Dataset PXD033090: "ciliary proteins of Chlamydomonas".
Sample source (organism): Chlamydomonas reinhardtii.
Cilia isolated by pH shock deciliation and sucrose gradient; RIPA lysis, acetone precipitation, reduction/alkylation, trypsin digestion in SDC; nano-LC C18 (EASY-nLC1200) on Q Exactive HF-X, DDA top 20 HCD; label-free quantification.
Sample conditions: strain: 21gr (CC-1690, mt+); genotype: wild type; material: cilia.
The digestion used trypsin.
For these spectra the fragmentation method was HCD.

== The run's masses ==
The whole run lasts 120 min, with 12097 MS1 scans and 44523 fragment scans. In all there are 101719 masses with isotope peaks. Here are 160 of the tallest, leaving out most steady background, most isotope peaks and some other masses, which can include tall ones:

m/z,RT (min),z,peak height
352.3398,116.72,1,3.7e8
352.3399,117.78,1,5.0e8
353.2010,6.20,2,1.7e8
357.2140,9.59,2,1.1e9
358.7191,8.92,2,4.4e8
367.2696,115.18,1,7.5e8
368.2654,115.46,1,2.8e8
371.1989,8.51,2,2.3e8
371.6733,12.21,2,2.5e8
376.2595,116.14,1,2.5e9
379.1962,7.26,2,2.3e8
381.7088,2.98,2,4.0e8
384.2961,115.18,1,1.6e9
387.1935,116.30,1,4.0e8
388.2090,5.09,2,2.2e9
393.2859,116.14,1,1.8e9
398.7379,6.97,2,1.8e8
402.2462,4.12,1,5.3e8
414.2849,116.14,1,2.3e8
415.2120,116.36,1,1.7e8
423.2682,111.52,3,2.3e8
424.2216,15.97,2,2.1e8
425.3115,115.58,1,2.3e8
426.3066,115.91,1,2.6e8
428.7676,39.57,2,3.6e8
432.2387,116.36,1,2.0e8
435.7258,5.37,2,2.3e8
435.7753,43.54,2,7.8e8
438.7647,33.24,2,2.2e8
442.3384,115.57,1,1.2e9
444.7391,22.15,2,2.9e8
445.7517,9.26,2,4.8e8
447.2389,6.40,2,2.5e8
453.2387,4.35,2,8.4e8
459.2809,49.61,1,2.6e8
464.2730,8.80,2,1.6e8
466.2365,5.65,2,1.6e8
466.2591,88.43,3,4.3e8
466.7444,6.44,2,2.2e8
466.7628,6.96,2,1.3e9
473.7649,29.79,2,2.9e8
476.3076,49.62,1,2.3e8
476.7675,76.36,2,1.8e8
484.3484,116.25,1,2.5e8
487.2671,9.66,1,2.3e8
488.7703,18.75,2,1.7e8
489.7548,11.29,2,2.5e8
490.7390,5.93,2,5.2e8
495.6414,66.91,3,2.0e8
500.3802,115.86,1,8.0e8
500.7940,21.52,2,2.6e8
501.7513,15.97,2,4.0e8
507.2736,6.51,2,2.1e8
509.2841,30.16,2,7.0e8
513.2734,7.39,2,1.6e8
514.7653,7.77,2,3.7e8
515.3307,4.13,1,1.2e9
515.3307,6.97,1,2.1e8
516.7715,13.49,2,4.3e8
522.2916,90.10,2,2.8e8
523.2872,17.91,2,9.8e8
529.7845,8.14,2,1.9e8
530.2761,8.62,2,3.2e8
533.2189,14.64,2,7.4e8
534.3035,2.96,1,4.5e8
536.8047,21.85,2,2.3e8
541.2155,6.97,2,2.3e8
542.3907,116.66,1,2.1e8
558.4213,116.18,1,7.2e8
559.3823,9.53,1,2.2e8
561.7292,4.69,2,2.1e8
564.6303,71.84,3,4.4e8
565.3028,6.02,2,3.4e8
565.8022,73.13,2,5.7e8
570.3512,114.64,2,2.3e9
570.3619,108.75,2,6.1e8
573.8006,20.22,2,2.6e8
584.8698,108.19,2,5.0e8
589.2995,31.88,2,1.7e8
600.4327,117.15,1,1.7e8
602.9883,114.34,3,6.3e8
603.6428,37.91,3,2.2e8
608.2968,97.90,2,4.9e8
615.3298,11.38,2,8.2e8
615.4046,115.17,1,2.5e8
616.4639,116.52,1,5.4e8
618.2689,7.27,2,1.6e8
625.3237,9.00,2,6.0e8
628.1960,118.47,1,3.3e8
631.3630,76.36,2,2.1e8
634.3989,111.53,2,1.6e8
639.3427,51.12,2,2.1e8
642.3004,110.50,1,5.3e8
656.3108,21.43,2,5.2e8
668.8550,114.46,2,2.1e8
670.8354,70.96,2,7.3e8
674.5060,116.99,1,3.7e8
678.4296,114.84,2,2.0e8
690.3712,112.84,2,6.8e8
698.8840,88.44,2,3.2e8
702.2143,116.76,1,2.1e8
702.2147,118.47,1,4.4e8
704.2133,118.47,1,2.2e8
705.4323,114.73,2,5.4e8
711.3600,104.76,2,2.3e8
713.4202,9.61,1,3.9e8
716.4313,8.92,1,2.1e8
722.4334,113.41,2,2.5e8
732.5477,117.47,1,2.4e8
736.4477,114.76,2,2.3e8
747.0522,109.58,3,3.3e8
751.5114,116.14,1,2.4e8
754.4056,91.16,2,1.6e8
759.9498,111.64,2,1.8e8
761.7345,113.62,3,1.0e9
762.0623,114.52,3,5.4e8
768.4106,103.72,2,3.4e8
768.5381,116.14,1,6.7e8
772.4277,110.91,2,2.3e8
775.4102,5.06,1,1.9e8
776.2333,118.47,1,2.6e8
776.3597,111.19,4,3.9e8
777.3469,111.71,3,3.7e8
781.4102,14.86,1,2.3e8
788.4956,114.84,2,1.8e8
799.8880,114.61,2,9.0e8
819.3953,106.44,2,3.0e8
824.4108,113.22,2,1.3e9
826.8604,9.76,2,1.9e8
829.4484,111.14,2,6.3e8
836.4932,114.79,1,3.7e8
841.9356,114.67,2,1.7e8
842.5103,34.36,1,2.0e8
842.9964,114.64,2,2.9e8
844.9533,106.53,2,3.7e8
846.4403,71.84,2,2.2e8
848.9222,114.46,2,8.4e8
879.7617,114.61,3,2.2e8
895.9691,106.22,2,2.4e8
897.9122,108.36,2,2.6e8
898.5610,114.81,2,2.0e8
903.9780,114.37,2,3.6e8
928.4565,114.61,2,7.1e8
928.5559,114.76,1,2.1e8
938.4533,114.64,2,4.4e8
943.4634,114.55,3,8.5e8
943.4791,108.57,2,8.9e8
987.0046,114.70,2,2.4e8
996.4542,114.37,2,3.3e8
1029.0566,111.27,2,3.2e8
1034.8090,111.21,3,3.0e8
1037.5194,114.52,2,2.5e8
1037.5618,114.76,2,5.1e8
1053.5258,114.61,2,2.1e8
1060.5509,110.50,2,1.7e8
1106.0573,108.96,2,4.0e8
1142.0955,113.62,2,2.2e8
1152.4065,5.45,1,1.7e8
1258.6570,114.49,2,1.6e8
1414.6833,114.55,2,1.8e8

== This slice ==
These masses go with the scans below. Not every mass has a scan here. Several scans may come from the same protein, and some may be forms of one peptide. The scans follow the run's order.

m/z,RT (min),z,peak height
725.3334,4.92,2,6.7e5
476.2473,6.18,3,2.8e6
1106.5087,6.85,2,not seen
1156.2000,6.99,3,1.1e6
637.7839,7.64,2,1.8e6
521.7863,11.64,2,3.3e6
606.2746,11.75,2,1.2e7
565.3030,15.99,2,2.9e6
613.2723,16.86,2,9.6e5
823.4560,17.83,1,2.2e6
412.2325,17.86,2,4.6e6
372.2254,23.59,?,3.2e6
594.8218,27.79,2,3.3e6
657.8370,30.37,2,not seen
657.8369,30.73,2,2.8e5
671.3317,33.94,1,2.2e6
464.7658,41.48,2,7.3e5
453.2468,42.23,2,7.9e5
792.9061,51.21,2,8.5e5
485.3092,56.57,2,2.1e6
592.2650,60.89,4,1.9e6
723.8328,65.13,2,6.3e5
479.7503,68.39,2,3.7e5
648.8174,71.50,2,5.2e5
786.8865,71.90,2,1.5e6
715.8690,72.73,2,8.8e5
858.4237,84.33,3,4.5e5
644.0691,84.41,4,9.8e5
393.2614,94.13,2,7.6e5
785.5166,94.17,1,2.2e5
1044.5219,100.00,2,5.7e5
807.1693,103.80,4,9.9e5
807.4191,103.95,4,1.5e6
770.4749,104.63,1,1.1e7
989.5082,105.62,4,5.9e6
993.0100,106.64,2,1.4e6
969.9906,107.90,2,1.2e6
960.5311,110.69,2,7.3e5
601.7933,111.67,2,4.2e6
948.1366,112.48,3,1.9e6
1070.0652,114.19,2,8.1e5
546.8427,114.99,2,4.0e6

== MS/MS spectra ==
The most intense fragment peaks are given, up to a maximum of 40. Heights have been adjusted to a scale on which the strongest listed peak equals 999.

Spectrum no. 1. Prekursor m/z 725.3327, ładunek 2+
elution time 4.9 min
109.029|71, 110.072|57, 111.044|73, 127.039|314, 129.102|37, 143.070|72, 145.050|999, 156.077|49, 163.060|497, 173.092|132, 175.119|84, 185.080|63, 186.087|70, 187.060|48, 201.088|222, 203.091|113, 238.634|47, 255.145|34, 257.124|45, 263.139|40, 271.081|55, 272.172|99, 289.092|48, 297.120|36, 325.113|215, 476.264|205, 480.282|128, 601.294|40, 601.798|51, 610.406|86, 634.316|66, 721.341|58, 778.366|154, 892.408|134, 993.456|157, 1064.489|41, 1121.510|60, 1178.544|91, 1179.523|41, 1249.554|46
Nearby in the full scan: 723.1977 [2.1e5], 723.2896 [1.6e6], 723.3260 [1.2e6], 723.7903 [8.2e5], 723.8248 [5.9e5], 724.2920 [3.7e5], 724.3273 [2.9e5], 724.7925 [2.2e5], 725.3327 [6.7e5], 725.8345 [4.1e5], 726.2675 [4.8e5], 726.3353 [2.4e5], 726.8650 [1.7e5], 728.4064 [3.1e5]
Peak annotations: 175.119 y1 +R, 272.172 y2 +P, 634.316 y6, 721.341 y7 +S, 778.366 y8 +G, 892.408 y9 +N, 993.456 y10 +T, 1064.489 y11 +A, 1121.510 y12 +G, 1178.544 y13 +G, 1249.554 y14 +A, 201.088 b2 +AE, 255.145 y2-NH3, 173.092 a2, 186.087 int. AGG, 257.124 int. AGGA
Peptide candidates:
* AEAGGATNGSSTSSPR [0.99]

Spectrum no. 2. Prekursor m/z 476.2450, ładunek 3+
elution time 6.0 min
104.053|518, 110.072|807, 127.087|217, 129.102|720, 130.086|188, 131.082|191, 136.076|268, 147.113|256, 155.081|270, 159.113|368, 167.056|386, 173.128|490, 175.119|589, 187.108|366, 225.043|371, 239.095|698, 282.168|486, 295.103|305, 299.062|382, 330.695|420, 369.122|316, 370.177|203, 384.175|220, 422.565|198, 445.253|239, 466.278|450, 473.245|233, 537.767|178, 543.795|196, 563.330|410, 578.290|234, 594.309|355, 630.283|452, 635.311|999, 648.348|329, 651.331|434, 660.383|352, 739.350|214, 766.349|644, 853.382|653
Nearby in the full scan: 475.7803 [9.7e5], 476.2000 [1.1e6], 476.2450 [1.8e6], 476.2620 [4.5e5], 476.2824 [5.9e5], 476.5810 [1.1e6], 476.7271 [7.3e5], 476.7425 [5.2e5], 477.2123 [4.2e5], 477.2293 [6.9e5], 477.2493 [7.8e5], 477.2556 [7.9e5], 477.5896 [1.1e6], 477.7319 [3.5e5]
Peak annotations: 175.119 y1 +R, 466.278 y4 +PPP, 563.330 y5 +P, 282.168 y5++, 660.383 y6 +P, 330.695 y6++, 630.283 b5, 384.175 b6++ +H, 110.072 immonium H
Peptide candidates:
* RTDQEHPPPPPR [0.99]
Probable second peptide in the scan: VSMGSTNTR, charge 2, m/z 476.73; its peaks: 187.108 b2, 578.290 y5, 635.311 y6, 766.349 y7, 853.382 y8

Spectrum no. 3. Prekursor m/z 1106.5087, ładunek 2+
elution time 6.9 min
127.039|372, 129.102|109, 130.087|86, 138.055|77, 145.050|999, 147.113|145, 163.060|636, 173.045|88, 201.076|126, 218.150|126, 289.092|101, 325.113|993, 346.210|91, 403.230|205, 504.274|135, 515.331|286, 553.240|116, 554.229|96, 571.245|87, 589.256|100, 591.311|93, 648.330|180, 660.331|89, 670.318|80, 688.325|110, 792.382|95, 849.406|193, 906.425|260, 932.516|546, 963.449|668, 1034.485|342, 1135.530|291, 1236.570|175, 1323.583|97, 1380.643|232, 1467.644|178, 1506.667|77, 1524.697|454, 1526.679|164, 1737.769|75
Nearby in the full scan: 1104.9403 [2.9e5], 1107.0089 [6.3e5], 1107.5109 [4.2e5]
Peak annotations: 147.113 y1 +K, 218.150 y2 +A, 346.210 y4 +GA, 403.230 y5 +G, 504.274 y6 +T, 591.311 y7 +S, 648.330 y8 +G, 792.382 y10 +GS, 849.406 y11 +G, 906.425 y12 +G, 963.449 y13 +G, 1034.485 y14 +A, 1135.530 y15 +T, 1236.570 y16 +T, 1380.643 y18 +GS, 1524.697 y20 +GS, 589.256 b8, 688.325 b9 +V, 129.102 y1-H2O, 130.087 y1-NH3, 1506.667 y20-H2O, 571.245 b8-H2O, 670.318 b9-H2O, 660.331 a9
Peptide candidates:
* VSSSGGGGVGSGSTTAGGGGSGSTGGAAK [0.99]

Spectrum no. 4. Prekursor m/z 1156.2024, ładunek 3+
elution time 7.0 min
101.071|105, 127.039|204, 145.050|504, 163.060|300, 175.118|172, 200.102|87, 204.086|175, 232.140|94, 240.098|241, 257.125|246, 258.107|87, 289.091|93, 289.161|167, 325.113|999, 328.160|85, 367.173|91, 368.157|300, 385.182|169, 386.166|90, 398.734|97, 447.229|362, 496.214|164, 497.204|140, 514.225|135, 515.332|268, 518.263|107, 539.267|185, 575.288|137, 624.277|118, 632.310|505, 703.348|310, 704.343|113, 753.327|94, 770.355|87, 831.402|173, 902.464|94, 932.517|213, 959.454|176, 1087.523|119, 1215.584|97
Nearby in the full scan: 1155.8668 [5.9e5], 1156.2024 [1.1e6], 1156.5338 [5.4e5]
Peak annotations: 175.118 y1 +R, 232.140 y2 +G, 289.161 y3 +G, 447.229 y5 +GT, 518.263 y6 +A, 575.288 y7 +G, 632.310 y8 +G, 703.348 y9 +A, 831.402 y10 +Q, 959.454 y11 +Q, 1087.523 y12 +Q, 1215.584 y13 +Q, 200.102 b2 +AQ, 328.160 b3 +Q, 257.125 int. QAG, 368.157 int. QQE-H2O, 385.182 int. QQQ, 386.166 int. QQE, 514.225 int. QQEQ, 101.071 immonium Q
Peptide candidates:
* AQQEQQQQQQQEQQQQQQQQQQAGGAGTGGR picked at isotope +1 [0.85]
* another sequence or form [0.15]

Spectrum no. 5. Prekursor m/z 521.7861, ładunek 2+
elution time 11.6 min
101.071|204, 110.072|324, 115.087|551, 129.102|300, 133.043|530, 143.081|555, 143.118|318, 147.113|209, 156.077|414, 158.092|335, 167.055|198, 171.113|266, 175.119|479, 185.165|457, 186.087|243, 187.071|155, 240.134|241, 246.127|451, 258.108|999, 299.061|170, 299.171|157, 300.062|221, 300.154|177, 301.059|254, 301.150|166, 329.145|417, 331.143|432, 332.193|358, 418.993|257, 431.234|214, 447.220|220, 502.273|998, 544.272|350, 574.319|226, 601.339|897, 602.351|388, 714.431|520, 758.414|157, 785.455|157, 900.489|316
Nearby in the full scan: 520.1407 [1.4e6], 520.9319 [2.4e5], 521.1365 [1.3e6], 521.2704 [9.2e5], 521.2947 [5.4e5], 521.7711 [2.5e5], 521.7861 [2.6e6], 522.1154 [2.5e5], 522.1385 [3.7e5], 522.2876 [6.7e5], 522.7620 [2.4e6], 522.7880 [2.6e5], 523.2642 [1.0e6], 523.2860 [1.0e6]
Peak annotations: 175.119 y1 +R, 431.234 y3 +QQ, 502.273 y4 +A, 601.339 y5 +V, 714.431 y6 +L, 785.455 y7 +A, 900.489 y8 +D, 143.081 b2 +AA, 258.108 b3 +D, 329.145 b4 +A, 158.092 y1-NH3, 115.087 a2, 301.150 a4, 143.118 int. VA-CO, 171.113 int. VA, 187.071 int. AD, 299.171 int. VAQ, 300.154 int. DAL, 101.071 immonium Q
Peptide candidates:
* AADALVAQQR [0.99]

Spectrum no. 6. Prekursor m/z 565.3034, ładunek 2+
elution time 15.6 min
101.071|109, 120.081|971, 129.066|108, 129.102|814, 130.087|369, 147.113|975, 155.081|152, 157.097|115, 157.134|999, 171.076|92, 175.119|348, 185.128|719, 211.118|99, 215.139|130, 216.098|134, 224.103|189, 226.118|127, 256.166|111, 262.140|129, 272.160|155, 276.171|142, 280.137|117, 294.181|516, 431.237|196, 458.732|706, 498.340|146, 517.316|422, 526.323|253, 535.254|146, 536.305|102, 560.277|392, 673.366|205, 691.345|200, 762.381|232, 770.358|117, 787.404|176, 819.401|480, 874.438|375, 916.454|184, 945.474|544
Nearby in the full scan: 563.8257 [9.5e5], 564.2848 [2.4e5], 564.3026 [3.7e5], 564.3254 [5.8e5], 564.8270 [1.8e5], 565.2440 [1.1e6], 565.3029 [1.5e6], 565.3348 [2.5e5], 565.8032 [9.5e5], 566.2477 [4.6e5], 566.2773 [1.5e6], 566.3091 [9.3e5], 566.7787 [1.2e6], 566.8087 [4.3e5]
Peak annotations: 175.119 y1 +R, 431.237 y3 +QQ, 560.277 y4 +E, 673.366 y5 +L, 787.404 y6 +N, 874.438 y7 +S, 945.474 y8 +A, 185.128 b2 +AL, 256.166 b3 +A, 157.134 a2, 272.160 int. LAS, 101.071 immonium Q
Peptide candidates:
* ALASNLEQQR [0.99]
Probable second peptide in the scan: AGSPGAGVC(cam)IDK, charge 2, m/z 566.28; its peaks: 129.066 b2, 147.113 y1, 216.098 b3, 262.140 y2, 535.254 y4, 691.345 y6, 762.381 y7, 819.401 y8, 916.454 y9

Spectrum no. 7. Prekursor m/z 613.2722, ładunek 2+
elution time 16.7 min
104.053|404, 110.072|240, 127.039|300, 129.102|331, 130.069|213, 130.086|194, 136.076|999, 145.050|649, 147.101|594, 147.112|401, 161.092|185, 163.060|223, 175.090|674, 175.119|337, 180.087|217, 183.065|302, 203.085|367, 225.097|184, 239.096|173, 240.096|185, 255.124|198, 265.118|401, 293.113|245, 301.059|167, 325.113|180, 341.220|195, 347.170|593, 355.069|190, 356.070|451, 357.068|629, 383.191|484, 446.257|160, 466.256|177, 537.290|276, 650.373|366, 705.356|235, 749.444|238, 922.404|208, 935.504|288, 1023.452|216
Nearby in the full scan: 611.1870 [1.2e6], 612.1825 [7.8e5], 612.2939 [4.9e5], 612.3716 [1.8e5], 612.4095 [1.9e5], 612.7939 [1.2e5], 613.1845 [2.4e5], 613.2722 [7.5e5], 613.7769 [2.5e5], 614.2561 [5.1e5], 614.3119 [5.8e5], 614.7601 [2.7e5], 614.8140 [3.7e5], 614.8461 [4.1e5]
Peak annotations: 147.112 y1 +K, 446.257 y4 +EAV, 705.356 y6 +C(cam)V, 922.404 y8 +GC(cam), 1023.452 y9 +T, 203.085 b2 +MA, 129.102 y1-H2O, 130.086 y1-NH3, 175.090 a2, 104.053 immonium M
Peptide candidates:
* MATGC(cam)C(cam)VEAVK [0.99]

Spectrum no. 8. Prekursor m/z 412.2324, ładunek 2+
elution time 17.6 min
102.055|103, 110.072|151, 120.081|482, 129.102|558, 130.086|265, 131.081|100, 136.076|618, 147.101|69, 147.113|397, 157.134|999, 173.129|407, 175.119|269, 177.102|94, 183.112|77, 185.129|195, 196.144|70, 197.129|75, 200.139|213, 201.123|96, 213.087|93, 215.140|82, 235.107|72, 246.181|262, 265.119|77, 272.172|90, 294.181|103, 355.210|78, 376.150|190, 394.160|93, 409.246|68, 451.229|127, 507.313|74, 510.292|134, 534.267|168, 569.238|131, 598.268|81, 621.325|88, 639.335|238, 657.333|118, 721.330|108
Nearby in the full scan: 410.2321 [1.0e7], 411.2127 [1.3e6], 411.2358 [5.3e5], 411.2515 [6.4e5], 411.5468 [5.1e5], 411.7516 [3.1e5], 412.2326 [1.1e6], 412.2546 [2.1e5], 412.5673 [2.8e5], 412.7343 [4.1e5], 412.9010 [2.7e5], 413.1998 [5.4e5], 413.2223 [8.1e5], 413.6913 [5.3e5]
Peak annotations: 147.113 y1 +K, 246.181 y2 +V, 409.246 y3 +Y, 510.292 y4 +T, 639.335 y5 +E, 185.129 b2 +AL, 129.102 y1-H2O, 130.086 y1-NH3, 621.325 y5-H2O, 157.134 a2, 265.119 int. TY, 376.150 int. ETY-H2O, 394.160 int. ETY, 102.055 immonium E, 136.076 immonium Y
Peptide candidates:
* ALETYVK [0.99]

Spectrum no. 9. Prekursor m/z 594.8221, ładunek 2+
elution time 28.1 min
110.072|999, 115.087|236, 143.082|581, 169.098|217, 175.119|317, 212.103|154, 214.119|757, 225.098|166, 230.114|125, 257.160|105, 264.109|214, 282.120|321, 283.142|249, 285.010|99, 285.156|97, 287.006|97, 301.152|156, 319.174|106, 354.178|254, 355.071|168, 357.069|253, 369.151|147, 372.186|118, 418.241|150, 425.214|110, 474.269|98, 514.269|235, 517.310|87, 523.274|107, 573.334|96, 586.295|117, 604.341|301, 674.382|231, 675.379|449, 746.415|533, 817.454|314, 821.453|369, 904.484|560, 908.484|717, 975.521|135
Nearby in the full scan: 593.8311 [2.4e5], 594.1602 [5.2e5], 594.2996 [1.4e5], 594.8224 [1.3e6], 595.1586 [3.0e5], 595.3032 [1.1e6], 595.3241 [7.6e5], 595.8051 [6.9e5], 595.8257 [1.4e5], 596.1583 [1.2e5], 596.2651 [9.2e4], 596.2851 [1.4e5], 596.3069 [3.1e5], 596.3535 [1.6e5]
Peak annotations: 175.119 y1 +R, 319.174 y3 +SG, 418.241 y4 +V, 517.310 y5 +V, 604.341 y6 +S, 675.379 y7 +A, 746.415 y8 +A, 817.454 y9 +A, 904.484 y10 +S, 975.521 y11 +A, 143.082 b2 +AA, 214.119 b3 +A, 285.156 b4 +A, 372.186 b5 +S, 354.178 b5-H2O, 425.214 b6-H2O, 115.087 a2, 257.160 a4, 212.103 int. AAS-H2O, 230.114 int. AAS, 301.152 int. AAAS
Peptide candidates:
* AAAASAAASVVSGR [0.99]
Probable second peptide in the scan: SGHSFTVLGER, charge 2, m/z 595.30; its peaks: 282.120 b3, 369.151 b4, 474.269 y4, 573.334 y5, 674.382 y6, 821.453 y7, 908.484 y8

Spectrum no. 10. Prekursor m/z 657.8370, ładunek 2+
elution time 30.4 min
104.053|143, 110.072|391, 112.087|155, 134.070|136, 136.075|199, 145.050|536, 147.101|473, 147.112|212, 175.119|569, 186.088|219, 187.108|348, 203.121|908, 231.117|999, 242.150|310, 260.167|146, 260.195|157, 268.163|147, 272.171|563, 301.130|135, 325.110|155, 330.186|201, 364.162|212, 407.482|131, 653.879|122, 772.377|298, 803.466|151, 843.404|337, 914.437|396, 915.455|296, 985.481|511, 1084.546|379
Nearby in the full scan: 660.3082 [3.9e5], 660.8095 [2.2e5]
Peak annotations: 175.119 y1 +R, 272.171 y2 +P, 772.377 y6, 843.404 y7 +A, 985.481 y9 +AA, 1084.546 y10 +V, 231.117 b2 +MV, 330.186 b3 +V, 914.437 b9, 203.121 a2, 242.150 int. VAA, 301.130 int. YH, 364.162 int. HEP, 104.053 immonium M, 110.072 immonium H, 112.087 immonium R-NH3, 136.075 immonium Y
Peptide candidates:
* MVVAAAAYHEPR [0.99]

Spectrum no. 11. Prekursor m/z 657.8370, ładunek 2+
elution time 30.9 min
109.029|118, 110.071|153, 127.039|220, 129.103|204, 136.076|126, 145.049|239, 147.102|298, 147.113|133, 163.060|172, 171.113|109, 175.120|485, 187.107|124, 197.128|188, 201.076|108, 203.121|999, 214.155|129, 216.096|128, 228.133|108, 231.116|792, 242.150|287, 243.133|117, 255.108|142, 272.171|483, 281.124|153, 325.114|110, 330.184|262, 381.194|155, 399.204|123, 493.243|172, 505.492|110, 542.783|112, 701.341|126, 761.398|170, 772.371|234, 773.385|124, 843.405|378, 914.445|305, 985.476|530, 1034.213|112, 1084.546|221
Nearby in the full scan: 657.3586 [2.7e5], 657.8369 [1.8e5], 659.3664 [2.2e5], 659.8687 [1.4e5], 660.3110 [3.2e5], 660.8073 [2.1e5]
Same precursor as scan 10. The peaks in common include scan 10's b3, b9, y1, y2, y6, y7, y9 and y10.
Peak annotations: 175.120 y1 +R, 272.171 y2 +P, 701.341 y5 +YHE, 772.371 y6 +A, 843.405 y7 +A, 985.476 y9 +AA, 493.243 y9++, 1084.546 y10 +V, 542.783 y10++, 231.116 b2 +MV, 330.184 b3 +V, 914.445 b9, 203.121 a2, 171.113 int. VA, 242.150 int. VAA, 110.071 immonium H, 136.076 immonium Y
Peptide candidates:
* MVVAAAAYHEPR [0.99]

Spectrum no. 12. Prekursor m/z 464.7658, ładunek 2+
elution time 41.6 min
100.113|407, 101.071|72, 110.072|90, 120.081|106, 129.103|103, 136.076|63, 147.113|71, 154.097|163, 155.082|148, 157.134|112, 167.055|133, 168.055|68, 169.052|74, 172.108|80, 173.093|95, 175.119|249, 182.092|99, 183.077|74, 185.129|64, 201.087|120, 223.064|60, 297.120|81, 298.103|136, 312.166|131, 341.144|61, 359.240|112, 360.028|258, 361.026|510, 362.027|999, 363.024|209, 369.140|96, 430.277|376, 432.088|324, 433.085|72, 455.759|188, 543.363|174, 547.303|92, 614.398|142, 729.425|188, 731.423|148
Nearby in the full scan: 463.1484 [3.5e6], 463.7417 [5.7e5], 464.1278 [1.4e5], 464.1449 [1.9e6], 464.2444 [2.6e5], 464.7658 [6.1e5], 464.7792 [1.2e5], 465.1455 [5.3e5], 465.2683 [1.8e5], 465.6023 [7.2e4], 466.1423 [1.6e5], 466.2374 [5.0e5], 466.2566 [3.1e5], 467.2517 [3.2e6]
Peak annotations: 175.119 y1 +R, 359.240 y3 +AL, 430.277 y4 +A, 543.363 y5 +L, 614.398 y6 +A, 729.425 y7 +D, 182.092 b2-H2O, 183.077 b2-NH3, 297.120 b3-H2O, 298.103 b3-NH3, 369.140 b4-NH3, 101.071 a1, 172.108 a2, 455.759 parent-H2O++
Peptide candidates:
* QADALAALR [0.99]

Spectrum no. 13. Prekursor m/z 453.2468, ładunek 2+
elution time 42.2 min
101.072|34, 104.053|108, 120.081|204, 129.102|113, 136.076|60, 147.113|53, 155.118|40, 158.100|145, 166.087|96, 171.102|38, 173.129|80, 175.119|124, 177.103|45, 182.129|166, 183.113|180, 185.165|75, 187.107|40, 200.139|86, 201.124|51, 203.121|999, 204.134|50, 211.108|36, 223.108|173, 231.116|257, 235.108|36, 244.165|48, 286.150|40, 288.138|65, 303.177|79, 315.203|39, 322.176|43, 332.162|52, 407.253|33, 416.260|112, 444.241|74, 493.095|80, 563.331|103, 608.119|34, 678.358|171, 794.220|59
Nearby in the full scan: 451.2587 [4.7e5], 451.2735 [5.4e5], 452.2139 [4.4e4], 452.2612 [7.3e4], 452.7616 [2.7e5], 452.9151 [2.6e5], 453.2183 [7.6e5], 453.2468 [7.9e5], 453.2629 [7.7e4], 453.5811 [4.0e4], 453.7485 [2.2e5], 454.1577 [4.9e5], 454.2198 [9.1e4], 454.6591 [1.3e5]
Peak annotations: 175.119 y1 +R, 303.177 y2 +Q, 416.260 y3 +L, 563.331 y4 +F, 678.358 y5 +D, 286.150 y2-NH3, 211.108 b2-NH3, 101.072 a1, 200.139 a2, 444.241 parent-H2O++, 120.081 immonium F
Peptide candidates:
* QVDFLQR [0.99]

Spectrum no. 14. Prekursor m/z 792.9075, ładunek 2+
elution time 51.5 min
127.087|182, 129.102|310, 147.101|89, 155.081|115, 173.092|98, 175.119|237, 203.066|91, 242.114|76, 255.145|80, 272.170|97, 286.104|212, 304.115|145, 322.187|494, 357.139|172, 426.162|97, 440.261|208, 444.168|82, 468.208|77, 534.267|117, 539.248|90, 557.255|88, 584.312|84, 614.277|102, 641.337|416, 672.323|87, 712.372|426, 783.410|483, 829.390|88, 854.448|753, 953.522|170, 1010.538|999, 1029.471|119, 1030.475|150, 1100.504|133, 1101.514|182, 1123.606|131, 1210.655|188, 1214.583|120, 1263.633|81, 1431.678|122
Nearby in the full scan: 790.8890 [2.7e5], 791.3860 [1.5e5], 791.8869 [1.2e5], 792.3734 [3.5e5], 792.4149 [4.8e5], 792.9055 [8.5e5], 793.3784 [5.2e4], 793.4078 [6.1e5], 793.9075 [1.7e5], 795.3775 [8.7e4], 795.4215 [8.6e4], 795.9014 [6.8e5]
Peak annotations: 175.119 y1 +R, 272.170 y2 +P, 440.261 y4 +PA, 584.312 y6 +GS, 641.337 y7 +G, 712.372 y8 +A, 783.410 y9 +A, 854.448 y10 +A, 953.522 y11 +V, 1010.538 y12 +G, 1210.655 y14 +SL, 203.066 b2 +SD, 304.115 b3 +T, 255.145 y2-NH3, 286.104 b3-H2O, 357.139 b4-H2O, 444.168 b5-H2O, 557.255 b6-H2O, 614.277 b7-H2O, 155.081 int. TA-H2O, 173.092 int. TA, 242.114 int. GSP
Peptide candidates:
* SDTASLGVAAAGGSPAPR [0.99]

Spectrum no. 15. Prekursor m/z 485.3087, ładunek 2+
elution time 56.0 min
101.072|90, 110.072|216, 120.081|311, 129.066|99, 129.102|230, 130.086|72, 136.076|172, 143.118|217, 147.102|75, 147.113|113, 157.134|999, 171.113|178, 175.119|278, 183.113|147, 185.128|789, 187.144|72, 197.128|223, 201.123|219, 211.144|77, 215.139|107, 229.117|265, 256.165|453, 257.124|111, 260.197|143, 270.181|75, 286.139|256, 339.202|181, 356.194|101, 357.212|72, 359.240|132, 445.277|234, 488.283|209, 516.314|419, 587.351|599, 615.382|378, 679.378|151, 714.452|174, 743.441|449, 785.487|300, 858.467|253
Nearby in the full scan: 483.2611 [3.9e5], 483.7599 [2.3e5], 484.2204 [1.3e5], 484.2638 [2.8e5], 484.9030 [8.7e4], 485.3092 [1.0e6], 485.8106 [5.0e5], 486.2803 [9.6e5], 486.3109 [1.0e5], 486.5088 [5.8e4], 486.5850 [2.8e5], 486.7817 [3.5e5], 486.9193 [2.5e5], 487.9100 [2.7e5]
Peak annotations: 147.113 y1 +K, 260.197 y2 +L, 445.277 y4 +GQ, 516.314 y5 +A, 615.382 y6 +V, 714.452 y7 +V, 785.487 y8 +A, 185.128 b2 +AL, 256.165 b3 +A, 129.102 y1-H2O, 130.086 y1-NH3, 157.134 a2, 129.066 int. AG, 143.118 int. AV-CO, 171.113 int. AV, 257.124 int. AGQ, 270.181 int. AVV, 356.194 int. VAGQ, 101.072 immonium Q
Peptide candidates:
* ALAVVAGQLK [0.99]
Probable second peptide in the scan: LDGVVEIAR, charge 2, m/z 486.28; its peaks: 175.119 y1, 229.117 b2, 286.139 b3, 359.240 y3, 488.283 y4, 587.351 y5, 743.441 y7, 858.467 y8

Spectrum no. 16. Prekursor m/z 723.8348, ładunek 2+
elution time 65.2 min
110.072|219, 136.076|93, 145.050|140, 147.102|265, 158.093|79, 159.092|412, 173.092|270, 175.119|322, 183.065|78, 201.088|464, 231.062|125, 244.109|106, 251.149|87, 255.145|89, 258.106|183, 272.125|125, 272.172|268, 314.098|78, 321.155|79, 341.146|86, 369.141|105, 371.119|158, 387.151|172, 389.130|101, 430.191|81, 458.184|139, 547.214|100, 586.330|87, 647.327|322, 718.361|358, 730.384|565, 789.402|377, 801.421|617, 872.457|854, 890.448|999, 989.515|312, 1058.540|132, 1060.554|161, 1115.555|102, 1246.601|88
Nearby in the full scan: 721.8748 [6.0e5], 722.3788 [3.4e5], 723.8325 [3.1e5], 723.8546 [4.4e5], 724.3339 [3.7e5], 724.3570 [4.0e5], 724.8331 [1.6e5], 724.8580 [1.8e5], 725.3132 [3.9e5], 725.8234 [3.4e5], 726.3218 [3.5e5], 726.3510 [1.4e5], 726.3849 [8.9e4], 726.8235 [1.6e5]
Peak annotations: 175.119 y1 +R, 272.172 y2 +P, 586.330 y5 +SNL, 730.384 y7 +GS, 801.421 y8 +A, 872.457 y9 +A, 1058.540 y10 +W, 1115.555 y11 +G, 231.062 b2 +DD, 389.130 b4 +TG, 158.093 y1-NH3, 255.145 y2-NH3, 314.098 b3-H2O, 371.119 b4-H2O, 244.109 int. GW, 159.092 immonium W
Peptide candidates:
* DDTGWAAGSSNLPR [0.99]
Probable second peptide in the scan: AEADAVTAAGGWATR, charge 2, m/z 723.85; its peaks: 201.088 b2, 272.125 b3, 387.151 b4, 458.184 b5, 647.327 y6, 718.361 y7, 789.402 y8, 890.448 y9, 989.515 y10, 1060.554 y11

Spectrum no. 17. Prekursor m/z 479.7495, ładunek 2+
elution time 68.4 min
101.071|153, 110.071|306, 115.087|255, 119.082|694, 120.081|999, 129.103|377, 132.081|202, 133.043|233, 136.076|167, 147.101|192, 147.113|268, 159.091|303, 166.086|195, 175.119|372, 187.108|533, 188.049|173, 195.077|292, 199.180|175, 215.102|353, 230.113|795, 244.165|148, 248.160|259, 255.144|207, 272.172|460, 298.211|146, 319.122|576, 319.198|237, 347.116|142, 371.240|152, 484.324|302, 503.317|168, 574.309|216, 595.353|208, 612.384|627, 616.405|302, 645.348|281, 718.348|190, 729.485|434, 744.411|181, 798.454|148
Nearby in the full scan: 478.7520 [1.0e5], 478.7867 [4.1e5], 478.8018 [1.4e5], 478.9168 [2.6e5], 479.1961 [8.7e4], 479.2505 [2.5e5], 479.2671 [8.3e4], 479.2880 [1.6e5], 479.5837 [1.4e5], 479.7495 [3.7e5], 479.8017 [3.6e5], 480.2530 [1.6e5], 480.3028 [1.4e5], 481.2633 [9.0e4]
Peak annotations: 175.119 y1 +R, 272.172 y2 +P, 371.240 y3 +V, 484.324 y4 +L, 612.384 y5 +Q, 798.454 y6 +W, 347.116 b2 +C(cam)W, 255.144 y2-NH3, 595.353 y5-NH3, 133.043 a1, 319.122 a2, 101.071 immonium Q, 159.091 immonium W
Peptide candidates:
* C(cam)WQLVPR [0.99]
Probable second peptide in the scan: TQLLALATK, charge 2, m/z 479.80; its peaks: 147.113 y1, 230.113 b2, 248.160 y2, 319.198 y3, 503.317 y5, 616.405 y6, 729.485 y7

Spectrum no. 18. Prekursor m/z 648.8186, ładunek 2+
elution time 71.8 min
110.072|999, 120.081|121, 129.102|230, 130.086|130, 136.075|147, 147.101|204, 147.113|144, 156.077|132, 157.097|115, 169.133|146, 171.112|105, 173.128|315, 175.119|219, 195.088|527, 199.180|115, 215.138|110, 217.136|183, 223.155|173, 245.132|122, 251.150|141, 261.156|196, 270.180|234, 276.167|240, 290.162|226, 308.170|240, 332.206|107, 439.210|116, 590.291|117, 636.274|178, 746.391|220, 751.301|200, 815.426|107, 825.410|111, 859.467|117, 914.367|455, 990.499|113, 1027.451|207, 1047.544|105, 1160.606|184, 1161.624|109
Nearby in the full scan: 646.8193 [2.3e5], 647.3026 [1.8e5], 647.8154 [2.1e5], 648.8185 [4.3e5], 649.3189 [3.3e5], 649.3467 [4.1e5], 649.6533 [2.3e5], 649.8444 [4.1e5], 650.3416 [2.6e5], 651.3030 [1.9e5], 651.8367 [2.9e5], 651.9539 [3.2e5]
Peak annotations: 175.119 y1 +R, 636.274 y5, 751.301 y6 +D, 914.367 y7 +Y, 1027.451 y8 +L, 157.097 b2 +VG, 270.180 b3 +L, 129.102 a2, 136.075 immonium Y
Peptide candidates:
* VGLLYDNSMER [0.99]
Probable second peptide in the scan: HGLMLVGPTMGGK, charge 2, m/z 649.34; its peaks: 147.113 y1, 195.088 b2, 261.156 y3, 308.170 b3, 439.210 b4, 590.291 y6, 859.467 y9

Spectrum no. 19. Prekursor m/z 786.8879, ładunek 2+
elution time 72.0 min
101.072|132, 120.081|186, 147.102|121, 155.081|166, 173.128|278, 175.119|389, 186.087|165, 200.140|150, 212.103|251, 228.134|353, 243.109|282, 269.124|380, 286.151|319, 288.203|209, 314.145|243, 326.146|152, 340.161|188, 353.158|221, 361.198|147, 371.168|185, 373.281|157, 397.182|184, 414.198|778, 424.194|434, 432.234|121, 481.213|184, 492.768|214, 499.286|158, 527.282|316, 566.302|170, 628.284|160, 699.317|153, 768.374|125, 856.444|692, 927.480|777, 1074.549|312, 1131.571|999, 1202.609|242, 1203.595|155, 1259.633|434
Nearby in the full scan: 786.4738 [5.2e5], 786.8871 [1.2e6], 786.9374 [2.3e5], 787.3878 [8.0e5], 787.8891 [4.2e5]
Peak annotations: 175.119 y1 +R, 361.198 y2 +W, 432.234 y3 +A, 856.444 y7, 927.480 y8 +A, 1074.549 y9 +F, 1131.571 y10 +G, 1202.609 y11 +A, 1259.633 y12 +G, 186.087 b3 +GAG, 243.109 b4 +G, 314.145 b5 +A, 371.168 b6 +G, 768.374 y6-NH3, 353.158 b6-H2O, 424.194 b7-H2O, 481.213 b8-H2O, 628.284 b9-H2O, 699.317 b10-H2O, 101.072 a2, 286.151 a5, 120.081 immonium F
Peptide candidates:
* GAGGAGAGFAAPQQAWR [0.99]

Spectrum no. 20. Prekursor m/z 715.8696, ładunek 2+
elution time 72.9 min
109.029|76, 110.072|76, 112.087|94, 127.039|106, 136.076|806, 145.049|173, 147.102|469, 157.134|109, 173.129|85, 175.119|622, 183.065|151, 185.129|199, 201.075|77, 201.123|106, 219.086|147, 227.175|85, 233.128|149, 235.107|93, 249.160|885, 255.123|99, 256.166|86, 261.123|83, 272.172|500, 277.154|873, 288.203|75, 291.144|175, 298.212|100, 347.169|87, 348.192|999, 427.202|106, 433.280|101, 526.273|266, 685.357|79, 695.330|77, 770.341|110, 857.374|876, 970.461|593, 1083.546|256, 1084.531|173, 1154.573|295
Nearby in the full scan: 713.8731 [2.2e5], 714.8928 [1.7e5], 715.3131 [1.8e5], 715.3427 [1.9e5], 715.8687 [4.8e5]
Peak annotations: 175.119 y1 +R, 427.202 y3 +HD, 526.273 y4 +V, 770.341 y6 +ED, 857.374 y7 +S, 970.461 y8 +L, 1083.546 y9 +L, 1154.573 y10 +A, 277.154 b2 +LY, 348.192 b3 +A, 249.160 a2, 157.134 int. AL-CO, 173.129 int. LS-CO, 185.129 int. AL, 201.123 int. LS, 227.175 int. LL, 235.107 int. YA, 298.212 int. ALL, 110.072 immonium H, 112.087 immonium R-NH3, 136.076 immonium Y
Peptide candidates:
* LYALLSEDVHDR [0.99]

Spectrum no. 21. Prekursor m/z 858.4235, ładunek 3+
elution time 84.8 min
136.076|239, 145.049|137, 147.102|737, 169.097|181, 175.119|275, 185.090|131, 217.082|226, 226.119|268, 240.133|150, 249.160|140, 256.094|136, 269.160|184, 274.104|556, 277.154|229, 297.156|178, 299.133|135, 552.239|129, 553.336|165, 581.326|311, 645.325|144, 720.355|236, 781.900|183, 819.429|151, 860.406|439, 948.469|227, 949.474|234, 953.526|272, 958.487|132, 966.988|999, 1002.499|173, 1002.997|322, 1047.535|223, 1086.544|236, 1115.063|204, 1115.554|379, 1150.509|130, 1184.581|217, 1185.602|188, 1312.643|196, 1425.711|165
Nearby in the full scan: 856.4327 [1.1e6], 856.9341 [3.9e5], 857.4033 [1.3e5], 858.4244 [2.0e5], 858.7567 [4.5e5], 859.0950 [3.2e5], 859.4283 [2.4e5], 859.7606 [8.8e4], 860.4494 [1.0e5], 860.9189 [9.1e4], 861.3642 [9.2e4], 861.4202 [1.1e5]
Peak annotations: 175.119 y1 +R, 720.355 y8, 819.429 y9 +V, 948.469 y10 +E, 1047.535 y11 +V, 1184.581 y12 +H, 1312.643 y13 +Q, 1425.711 y14 +L, 781.900 y15++ +H, 966.988 y18++ +PSW, 1002.499 y19++ +A, 1086.544 y21++ +PA, 1115.063 y22++ +G, 217.082 b2 +TD, 274.104 b3 +G, 958.487 y18-NH3++, 256.094 b3-H2O, 552.239 b7-H2O, 169.097 int. PA, 185.090 int. PS, 226.119 int. AGP, 240.133 int. PAA, 297.156 int. AGPA, 949.474 y10 M+1, 1002.997 y19++ M+1
Peptide candidates:
* TDGAGPAAPSWHLQHVEVASSATGAR [0.99]

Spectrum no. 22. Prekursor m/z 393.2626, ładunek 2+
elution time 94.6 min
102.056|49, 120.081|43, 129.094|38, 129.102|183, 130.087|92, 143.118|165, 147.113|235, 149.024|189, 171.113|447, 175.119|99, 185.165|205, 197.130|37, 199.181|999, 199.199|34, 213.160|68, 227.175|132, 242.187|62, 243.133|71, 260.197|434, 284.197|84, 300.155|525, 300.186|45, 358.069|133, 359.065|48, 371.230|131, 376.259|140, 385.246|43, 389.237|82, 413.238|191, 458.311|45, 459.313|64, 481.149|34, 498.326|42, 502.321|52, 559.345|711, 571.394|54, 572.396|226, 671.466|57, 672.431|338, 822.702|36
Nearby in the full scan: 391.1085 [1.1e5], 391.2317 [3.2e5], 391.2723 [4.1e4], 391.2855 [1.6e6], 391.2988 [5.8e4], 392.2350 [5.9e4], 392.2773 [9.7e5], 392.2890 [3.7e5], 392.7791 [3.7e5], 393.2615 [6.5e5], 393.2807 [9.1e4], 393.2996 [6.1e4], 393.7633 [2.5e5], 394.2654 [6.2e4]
Peak annotations: 147.113 y1 +K, 260.197 y2 +L, 389.237 y3 +E, 502.321 y4 +L, 559.345 y5 +G, 672.431 y6 +L, 227.175 b2 +LL, 284.197 b3 +G, 129.102 y1-H2O, 130.087 y1-NH3, 242.187 y2-H2O, 371.230 y3-H2O, 199.181 a2, 143.118 int. LG-CO, 171.113 int. LG, 243.133 int. LE, 300.155 int. GLE, 413.238 int. LGLE, 102.056 immonium E
Peptide candidates:
* LLGLELK [0.99]

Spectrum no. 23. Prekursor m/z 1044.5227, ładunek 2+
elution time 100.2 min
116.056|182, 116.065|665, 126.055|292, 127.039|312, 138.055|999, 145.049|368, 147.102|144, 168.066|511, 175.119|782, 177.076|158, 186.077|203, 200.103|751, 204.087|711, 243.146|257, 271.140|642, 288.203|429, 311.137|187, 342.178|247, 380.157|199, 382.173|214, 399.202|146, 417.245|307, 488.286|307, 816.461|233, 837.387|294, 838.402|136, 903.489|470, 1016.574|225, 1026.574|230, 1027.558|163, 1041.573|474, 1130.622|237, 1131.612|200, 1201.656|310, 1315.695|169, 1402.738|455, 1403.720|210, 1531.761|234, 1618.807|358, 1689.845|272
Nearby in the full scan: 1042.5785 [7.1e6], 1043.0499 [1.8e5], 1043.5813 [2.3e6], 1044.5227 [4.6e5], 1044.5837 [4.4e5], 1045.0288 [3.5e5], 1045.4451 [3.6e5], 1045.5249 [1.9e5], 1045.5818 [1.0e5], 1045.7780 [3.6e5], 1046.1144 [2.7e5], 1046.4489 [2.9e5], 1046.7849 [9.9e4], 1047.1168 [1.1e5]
Peak annotations: 175.119 y1 +R, 288.203 y2 +L, 417.245 y3 +E, 488.286 y4 +A, 816.461 y7 +SQL, 903.489 y8 +S, 1016.574 y9 +L, 1130.622 y10 +N, 1201.656 y11 +A, 1315.695 y12 +N, 1402.738 y13 +S, 1531.761 y14 +E, 1618.807 y15 +S, 1689.845 y16 +A, 200.103 b3 +GAA, 271.140 b4 +A, 399.202 b5 +Q, 382.173 b5-NH3, 243.146 a4, 342.178 int. AAAQ
Peptide candidates:
* GAAAQASESNANLSSQLAELR [0.99]

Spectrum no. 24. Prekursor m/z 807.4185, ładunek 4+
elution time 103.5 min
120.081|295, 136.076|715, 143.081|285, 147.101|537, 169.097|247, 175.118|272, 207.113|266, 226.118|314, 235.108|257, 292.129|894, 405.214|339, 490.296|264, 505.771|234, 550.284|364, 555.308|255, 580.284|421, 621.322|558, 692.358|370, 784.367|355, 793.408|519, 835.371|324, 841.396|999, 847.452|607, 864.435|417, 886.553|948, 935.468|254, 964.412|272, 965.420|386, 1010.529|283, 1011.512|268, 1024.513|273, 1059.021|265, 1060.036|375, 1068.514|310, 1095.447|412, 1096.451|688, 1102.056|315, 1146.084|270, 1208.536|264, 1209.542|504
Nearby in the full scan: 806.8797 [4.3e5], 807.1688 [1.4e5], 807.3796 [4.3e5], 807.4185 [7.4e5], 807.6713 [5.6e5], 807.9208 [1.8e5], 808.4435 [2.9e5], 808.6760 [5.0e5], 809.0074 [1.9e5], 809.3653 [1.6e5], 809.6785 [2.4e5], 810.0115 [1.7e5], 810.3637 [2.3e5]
Peak annotations: 550.284 y6, 621.322 y7 +A, 692.358 y8 +A, 793.408 y9 +T, 864.435 y10 +A, 935.468 y11 +A, 1059.021 y22++, 143.081 b2 +AA, 1010.529 b11, 505.771 b11++, 555.308 b12++ +V, 847.452 b17++, 1024.513 b20++ +PQE, 1060.036 b21++ +A, 1146.084 b23++ +TA, 1102.056 b22-NH3++, 226.118 int. PAG
Peptide candidates:
* AALRPAGASTNVDEALRPQEATAAATAAAASSSK picked at isotope +1 [0.90]

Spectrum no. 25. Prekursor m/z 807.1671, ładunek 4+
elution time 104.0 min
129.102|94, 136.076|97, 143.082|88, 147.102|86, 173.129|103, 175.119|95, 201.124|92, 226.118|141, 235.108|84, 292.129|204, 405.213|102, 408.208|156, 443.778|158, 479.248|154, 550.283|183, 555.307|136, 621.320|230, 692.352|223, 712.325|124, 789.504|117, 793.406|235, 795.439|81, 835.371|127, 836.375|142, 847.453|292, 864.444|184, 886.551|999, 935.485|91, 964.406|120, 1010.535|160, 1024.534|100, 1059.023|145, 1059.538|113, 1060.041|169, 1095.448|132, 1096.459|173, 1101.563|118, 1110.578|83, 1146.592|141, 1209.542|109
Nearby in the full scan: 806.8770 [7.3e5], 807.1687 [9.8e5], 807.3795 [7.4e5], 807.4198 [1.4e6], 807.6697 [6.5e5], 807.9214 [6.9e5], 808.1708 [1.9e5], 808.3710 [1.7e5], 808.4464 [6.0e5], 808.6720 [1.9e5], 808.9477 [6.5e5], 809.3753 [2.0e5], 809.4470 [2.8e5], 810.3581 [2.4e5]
Peak annotations: 408.208 y4, 479.248 y5 +A, 550.283 y6 +A, 621.320 y7 +A, 692.352 y8 +A, 793.406 y9 +T, 864.444 y10 +A, 935.485 y11 +A, 1059.023 y22++, 143.082 b2 +AA, 795.439 b9, 1010.535 b11 +TN, 555.307 b12++ +V, 847.453 b17++, 1024.534 b20++ +PQE, 1060.041 b21++ +A, 1110.578 b22++ +T, 129.102 y1-H2O, 1101.563 b22-H2O++, 226.118 int. PQ
Peptide candidates:
* AALRPAGASTNVDEALRPQEATAAATAAAASSSK [0.90]

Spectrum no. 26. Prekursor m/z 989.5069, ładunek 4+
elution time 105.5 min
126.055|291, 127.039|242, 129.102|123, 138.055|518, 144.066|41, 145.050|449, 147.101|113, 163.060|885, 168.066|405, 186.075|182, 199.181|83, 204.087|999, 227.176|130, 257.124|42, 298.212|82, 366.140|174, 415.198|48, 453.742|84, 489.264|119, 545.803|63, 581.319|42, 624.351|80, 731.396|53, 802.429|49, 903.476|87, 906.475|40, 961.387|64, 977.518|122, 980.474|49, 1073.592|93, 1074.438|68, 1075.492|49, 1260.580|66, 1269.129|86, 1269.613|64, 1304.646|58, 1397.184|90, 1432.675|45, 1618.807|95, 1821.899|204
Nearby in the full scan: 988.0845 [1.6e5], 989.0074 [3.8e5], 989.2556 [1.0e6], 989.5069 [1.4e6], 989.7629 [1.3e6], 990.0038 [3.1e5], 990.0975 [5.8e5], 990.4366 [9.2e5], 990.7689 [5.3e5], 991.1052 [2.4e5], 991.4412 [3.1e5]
Peak annotations: none
Peptide candidates: no reliable match

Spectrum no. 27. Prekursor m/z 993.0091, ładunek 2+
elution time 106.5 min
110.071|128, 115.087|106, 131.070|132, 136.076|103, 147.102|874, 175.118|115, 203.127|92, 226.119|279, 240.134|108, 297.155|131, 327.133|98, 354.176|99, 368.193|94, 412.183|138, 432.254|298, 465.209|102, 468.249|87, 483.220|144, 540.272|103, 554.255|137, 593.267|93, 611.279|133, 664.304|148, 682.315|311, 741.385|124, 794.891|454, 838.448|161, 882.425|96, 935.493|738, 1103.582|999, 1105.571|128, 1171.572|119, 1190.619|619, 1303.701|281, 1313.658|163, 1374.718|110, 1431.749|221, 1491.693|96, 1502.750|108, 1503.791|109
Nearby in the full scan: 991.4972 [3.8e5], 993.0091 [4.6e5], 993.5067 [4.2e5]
Peak annotations: 175.118 y1 +R, 432.254 y4 +LSG, 741.385 y7 +PPD, 838.448 y8 +P, 935.493 y9 +P, 1103.582 y11 +PA, 1190.619 y12 +S, 1303.701 y13 +L, 1374.718 y14 +A, 1431.749 y15 +G, 412.183 b5, 483.220 b6 +A, 554.255 b7 +A, 611.279 b8 +G, 682.315 b9 +A, 882.425 b11 +LS, 465.209 b6-H2O, 593.267 b8-H2O, 664.304 b9-H2O, 226.119 int. GPA, 240.134 int. PAA, 297.155 int. GPAA
Peptide candidates:
* DGPAAAAGALSPAPPPPDLSGR [0.99]

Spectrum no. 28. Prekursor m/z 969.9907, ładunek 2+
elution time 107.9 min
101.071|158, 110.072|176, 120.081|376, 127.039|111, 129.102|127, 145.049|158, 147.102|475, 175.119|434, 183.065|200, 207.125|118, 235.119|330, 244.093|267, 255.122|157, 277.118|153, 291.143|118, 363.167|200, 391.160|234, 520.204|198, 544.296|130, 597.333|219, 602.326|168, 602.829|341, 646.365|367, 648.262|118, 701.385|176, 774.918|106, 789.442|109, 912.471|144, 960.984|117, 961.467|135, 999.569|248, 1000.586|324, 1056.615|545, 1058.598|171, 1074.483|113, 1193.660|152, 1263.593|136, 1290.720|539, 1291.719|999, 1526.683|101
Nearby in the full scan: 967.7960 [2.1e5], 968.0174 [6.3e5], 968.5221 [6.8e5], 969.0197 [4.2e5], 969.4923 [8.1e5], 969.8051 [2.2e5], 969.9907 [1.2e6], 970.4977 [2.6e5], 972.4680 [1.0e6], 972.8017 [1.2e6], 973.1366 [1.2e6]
Peak annotations: none
Peptide candidates: unknown

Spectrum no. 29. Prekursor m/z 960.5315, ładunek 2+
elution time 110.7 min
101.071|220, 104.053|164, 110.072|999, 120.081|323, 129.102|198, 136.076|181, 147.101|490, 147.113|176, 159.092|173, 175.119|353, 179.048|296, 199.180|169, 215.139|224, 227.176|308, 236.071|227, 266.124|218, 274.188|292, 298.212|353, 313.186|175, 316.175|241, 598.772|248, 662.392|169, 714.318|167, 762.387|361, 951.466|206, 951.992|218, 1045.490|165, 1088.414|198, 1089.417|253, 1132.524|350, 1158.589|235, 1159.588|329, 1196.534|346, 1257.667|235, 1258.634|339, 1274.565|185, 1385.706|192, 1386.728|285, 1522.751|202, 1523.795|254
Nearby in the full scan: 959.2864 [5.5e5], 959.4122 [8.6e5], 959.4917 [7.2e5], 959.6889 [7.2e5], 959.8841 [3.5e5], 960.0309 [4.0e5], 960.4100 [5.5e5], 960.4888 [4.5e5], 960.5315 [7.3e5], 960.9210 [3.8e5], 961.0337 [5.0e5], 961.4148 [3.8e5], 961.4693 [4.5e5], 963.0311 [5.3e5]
Peak annotations: 175.119 y1 +R, 1045.490 y8, 1158.589 y9 +L, 1257.667 y10 +V, 1385.706 y11 +Q, 1522.751 y12 +H, 227.176 b2 +II, 298.212 b3 +A, 662.392 b6 +VHQ, 199.180 a2, 101.071 immonium Q, 110.072 immonium H, 159.092 immonium W, 1159.588 y9 M+1
Peptide candidates:
* IIAVHQVLQEQELWGR picked at isotope +1 [0.99]

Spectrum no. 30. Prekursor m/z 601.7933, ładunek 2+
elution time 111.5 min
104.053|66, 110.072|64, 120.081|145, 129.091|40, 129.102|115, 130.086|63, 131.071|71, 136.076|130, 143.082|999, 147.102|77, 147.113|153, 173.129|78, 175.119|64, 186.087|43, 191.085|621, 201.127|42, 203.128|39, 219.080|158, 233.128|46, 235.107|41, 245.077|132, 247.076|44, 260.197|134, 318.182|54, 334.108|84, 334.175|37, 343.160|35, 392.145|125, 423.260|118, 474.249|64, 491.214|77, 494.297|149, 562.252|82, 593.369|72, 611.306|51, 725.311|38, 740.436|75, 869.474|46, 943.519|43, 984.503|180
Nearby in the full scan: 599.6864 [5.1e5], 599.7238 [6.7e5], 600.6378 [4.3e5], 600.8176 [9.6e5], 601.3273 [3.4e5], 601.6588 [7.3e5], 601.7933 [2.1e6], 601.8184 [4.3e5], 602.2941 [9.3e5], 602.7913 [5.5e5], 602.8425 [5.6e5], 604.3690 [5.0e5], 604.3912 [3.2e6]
Peak annotations: 147.113 y1 +K, 260.197 y2 +L, 423.260 y3 +Y, 494.297 y4 +A, 593.369 y5 +V, 740.436 y6 +F, 869.474 y7 +E, 984.503 y8 +D, 219.080 b2 +SM, 334.108 b3 +D, 129.102 y1-H2O, 130.086 y1-NH3, 191.085 a2, 235.107 int. AY, 245.077 int. DE, 247.076 int. MD, 318.182 int. FVA, 334.175 int. VAY, 392.145 int. DEF, 491.214 int. DEFV, 104.053 immonium M, 120.081 immonium F, 136.076 immonium Y
Peptide candidates:
* SMDEFVAYLK [0.99]

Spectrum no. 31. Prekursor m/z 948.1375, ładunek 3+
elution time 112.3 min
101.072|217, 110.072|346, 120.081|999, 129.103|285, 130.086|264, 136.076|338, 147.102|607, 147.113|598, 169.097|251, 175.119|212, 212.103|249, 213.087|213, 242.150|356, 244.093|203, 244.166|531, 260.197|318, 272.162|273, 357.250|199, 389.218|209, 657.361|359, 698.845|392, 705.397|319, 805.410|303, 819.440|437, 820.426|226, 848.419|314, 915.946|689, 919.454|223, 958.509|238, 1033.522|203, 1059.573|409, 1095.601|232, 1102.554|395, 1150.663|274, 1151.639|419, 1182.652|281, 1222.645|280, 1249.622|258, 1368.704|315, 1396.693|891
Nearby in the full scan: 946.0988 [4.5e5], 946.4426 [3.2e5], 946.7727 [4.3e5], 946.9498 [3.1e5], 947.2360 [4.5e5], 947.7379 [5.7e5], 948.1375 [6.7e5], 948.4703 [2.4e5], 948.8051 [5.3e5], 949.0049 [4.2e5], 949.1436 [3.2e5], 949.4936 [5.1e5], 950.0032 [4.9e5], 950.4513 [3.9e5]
Peak annotations: 147.113 y1 +K, 260.197 y2 +I, 958.509 y9, 1059.573 y10 +T, 1222.645 y11 +Y, 169.097 b2 +AP, 705.397 b8, 819.440 b9 +N, 1102.554 b12 +PDA, 1249.622 b13 +F, 129.103 y1-H2O, 130.086 y1-NH3, 242.150 int. AAV, 101.072 immonium Q, 120.081 immonium F, 136.076 immonium Y
Peptide candidates:
* APPPTAAVNPDAFQDQYTAEQEAAVIK [0.90]

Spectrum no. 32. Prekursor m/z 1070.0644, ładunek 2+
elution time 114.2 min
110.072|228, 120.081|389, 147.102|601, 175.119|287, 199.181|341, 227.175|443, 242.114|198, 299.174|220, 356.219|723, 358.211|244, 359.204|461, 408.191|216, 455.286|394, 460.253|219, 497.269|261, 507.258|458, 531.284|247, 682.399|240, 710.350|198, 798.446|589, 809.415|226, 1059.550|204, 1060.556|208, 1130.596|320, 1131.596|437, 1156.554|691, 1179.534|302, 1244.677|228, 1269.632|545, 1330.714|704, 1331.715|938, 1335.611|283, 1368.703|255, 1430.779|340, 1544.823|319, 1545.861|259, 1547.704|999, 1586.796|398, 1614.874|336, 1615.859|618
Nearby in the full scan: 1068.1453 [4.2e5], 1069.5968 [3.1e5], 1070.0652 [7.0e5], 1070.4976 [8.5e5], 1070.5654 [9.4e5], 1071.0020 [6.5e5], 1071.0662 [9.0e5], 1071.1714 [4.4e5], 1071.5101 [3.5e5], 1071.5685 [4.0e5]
Peak annotations: 175.119 y1 +R, 359.204 y3 +PS, 460.253 y4 +T, 531.284 y5 +A, 798.446 y8 +PVA, 1059.550 y10 +NF, 1130.596 y11 +A, 1330.714 y13 +SL, 1614.874 y16 +ANV, 242.114 b3 +PSG, 710.350 b8, 809.415 b9 +V, 408.191 b5-H2O, 507.258 b6-H2O, 299.174 int. LAN, 120.081 immonium F, 1060.556 y10 M+1, 1131.596 y11 M+1, 1331.715 y13 M+1
Peptide candidates:
* PSGPSVANVSLANFPVAATPSR [0.99]

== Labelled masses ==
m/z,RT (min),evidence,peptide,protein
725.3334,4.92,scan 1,AEAGGATNGSSTSSPR,PLAT domain-containing protein (A0A2K3DWS6)
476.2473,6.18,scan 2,RTDQEHPPPPPR,PLAT domain-containing protein (A0A2K3DWS6)
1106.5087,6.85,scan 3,VSSSGGGGVGSGSTTAGGGGSGSTGGAAK,PLAT domain-containing protein (A0A2K3DWS6)
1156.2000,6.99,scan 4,AQQEQQQQQQQEQQQQQQQQQQAGGAGTGGR picked at isotope +1,PLAT domain-containing protein (A0A2K3DWS6)
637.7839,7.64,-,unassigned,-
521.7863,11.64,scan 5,AADALVAQQR,PLAT domain-containing protein (A0A2K3DWS6)
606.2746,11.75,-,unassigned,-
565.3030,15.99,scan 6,ALASNLEQQR,PLAT domain-containing protein (A0A2K3DWS6)
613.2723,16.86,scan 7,MATGC(cam)C(cam)VEAVK,histone deacetylase (A0A2K3D7S0)
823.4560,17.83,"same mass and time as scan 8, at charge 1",ALETYVK,Uncharacterized protein (A8HP72)
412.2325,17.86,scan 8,ALETYVK,Uncharacterized protein (A8HP72)
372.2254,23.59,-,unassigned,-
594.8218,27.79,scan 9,AAAASAAASVVSGR,PLAT domain-containing protein (A0A2K3DWS6)
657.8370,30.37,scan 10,MVVAAAAYHEPR,PLAT domain-containing protein (A0A2K3DWS6)
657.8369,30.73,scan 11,MVVAAAAYHEPR,PLAT domain-containing protein (A0A2K3DWS6)
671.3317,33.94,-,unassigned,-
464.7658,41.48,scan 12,QADALAALR,PLAT domain-containing protein (A0A2K3DWS6)
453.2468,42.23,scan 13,QVDFLQR,PLAT domain-containing protein (A0A2K3DWS6)
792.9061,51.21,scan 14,SDTASLGVAAAGGSPAPR,PLAT domain-containing protein (A0A2K3DWS6)
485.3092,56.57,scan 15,ALAVVAGQLK,PLAT domain-containing protein (A0A2K3DWS6)
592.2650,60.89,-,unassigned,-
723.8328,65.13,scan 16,DDTGWAAGSSNLPR,PLAT domain-containing protein (A0A2K3DWS6)
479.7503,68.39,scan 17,C(cam)WQLVPR,histone deacetylase (A0A2K3D7S0)
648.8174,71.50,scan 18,VGLLYDNSMER,histone deacetylase (A0A2K3D7S0)
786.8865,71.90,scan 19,GAGGAGAGFAAPQQAWR,PLAT domain-containing protein (A0A2K3DWS6)
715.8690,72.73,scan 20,LYALLSEDVHDR,PLAT domain-containing protein (A0A2K3DWS6)
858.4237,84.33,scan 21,TDGAGPAAPSWHLQHVEVASSATGAR,PLAT domain-containing protein (A0A2K3DWS6)
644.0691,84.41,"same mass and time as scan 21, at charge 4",TDGAGPAAPSWHLQHVEVASSATGAR,PLAT domain-containing protein (A0A2K3DWS6)
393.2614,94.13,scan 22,LLGLELK,PLAT domain-containing protein (A0A2K3DWS6)
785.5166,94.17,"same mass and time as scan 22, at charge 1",LLGLELK,PLAT domain-containing protein (A0A2K3DWS6)
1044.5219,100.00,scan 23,GAAAQASESNANLSSQLAELR,PLAT domain-containing protein (A0A2K3DWS6)
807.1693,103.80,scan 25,AALRPAGASTNVDEALRPQEATAAATAAAASSSK,PLAT domain-containing protein (A0A2K3DWS6)
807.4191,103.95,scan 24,AALRPAGASTNVDEALRPQEATAAATAAAASSSK picked at isotope +1,PLAT domain-containing protein (A0A2K3DWS6)
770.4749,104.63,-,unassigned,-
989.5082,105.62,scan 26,unassigned,-
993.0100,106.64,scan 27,DGPAAAAGALSPAPPPPDLSGR,PLAT domain-containing protein (A0A2K3DWS6)
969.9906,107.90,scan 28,unassigned,-
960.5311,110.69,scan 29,IIAVHQVLQEQELWGR picked at isotope +1,histone deacetylase (A0A2K3D7S0)
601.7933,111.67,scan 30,SMDEFVAYLK,Uncharacterized protein (A8HP72)
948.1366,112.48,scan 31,APPPTAAVNPDAFQDQYTAEQEAAVIK,Cilia- and flagella-associated protein 91 (A0A2K3DJU2)
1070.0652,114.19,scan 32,PSGPSVANVSLANFPVAATPSR,PLAT domain-containing protein (A0A2K3DWS6)
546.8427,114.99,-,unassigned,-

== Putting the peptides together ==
- Scans 1, 2, 3, 4, 5, 6, 9, 10, 11, 12, 13, 14, 15, 16, 19, 20, 21, 22, 23, 24, 25, 27 and 32: 21 peptides of PLAT domain-containing protein (CHLRE_03g166800v5, A0A2K3DWS6). These scans cover residues 67-73, 210-219, 328-344, 399-414, 463-476, 603-633, 771-796, 941-962, 1057-1074, 1194-1214, 1244-1257, 1259-1287, 1457-1466, 1622-1630, 1756-1811, 1818-1829, 1843-1849, 1854-1877 and 1893-1902 of its 1904 residues.
- Scans 7, 17, 18 and 29: 4 peptides of histone deacetylase (CHLRE_11g467706v5, A0A2K3D7S0). These scans cover residues 141-151, 164-186 and 250-260 of its 818 residues.
- Scans 8 and 30: 2 peptides of Uncharacterized protein (CHLRE_01g010400v5, A8HP72). These scans cover residues 67-73 and 146-155 of its 187 residues.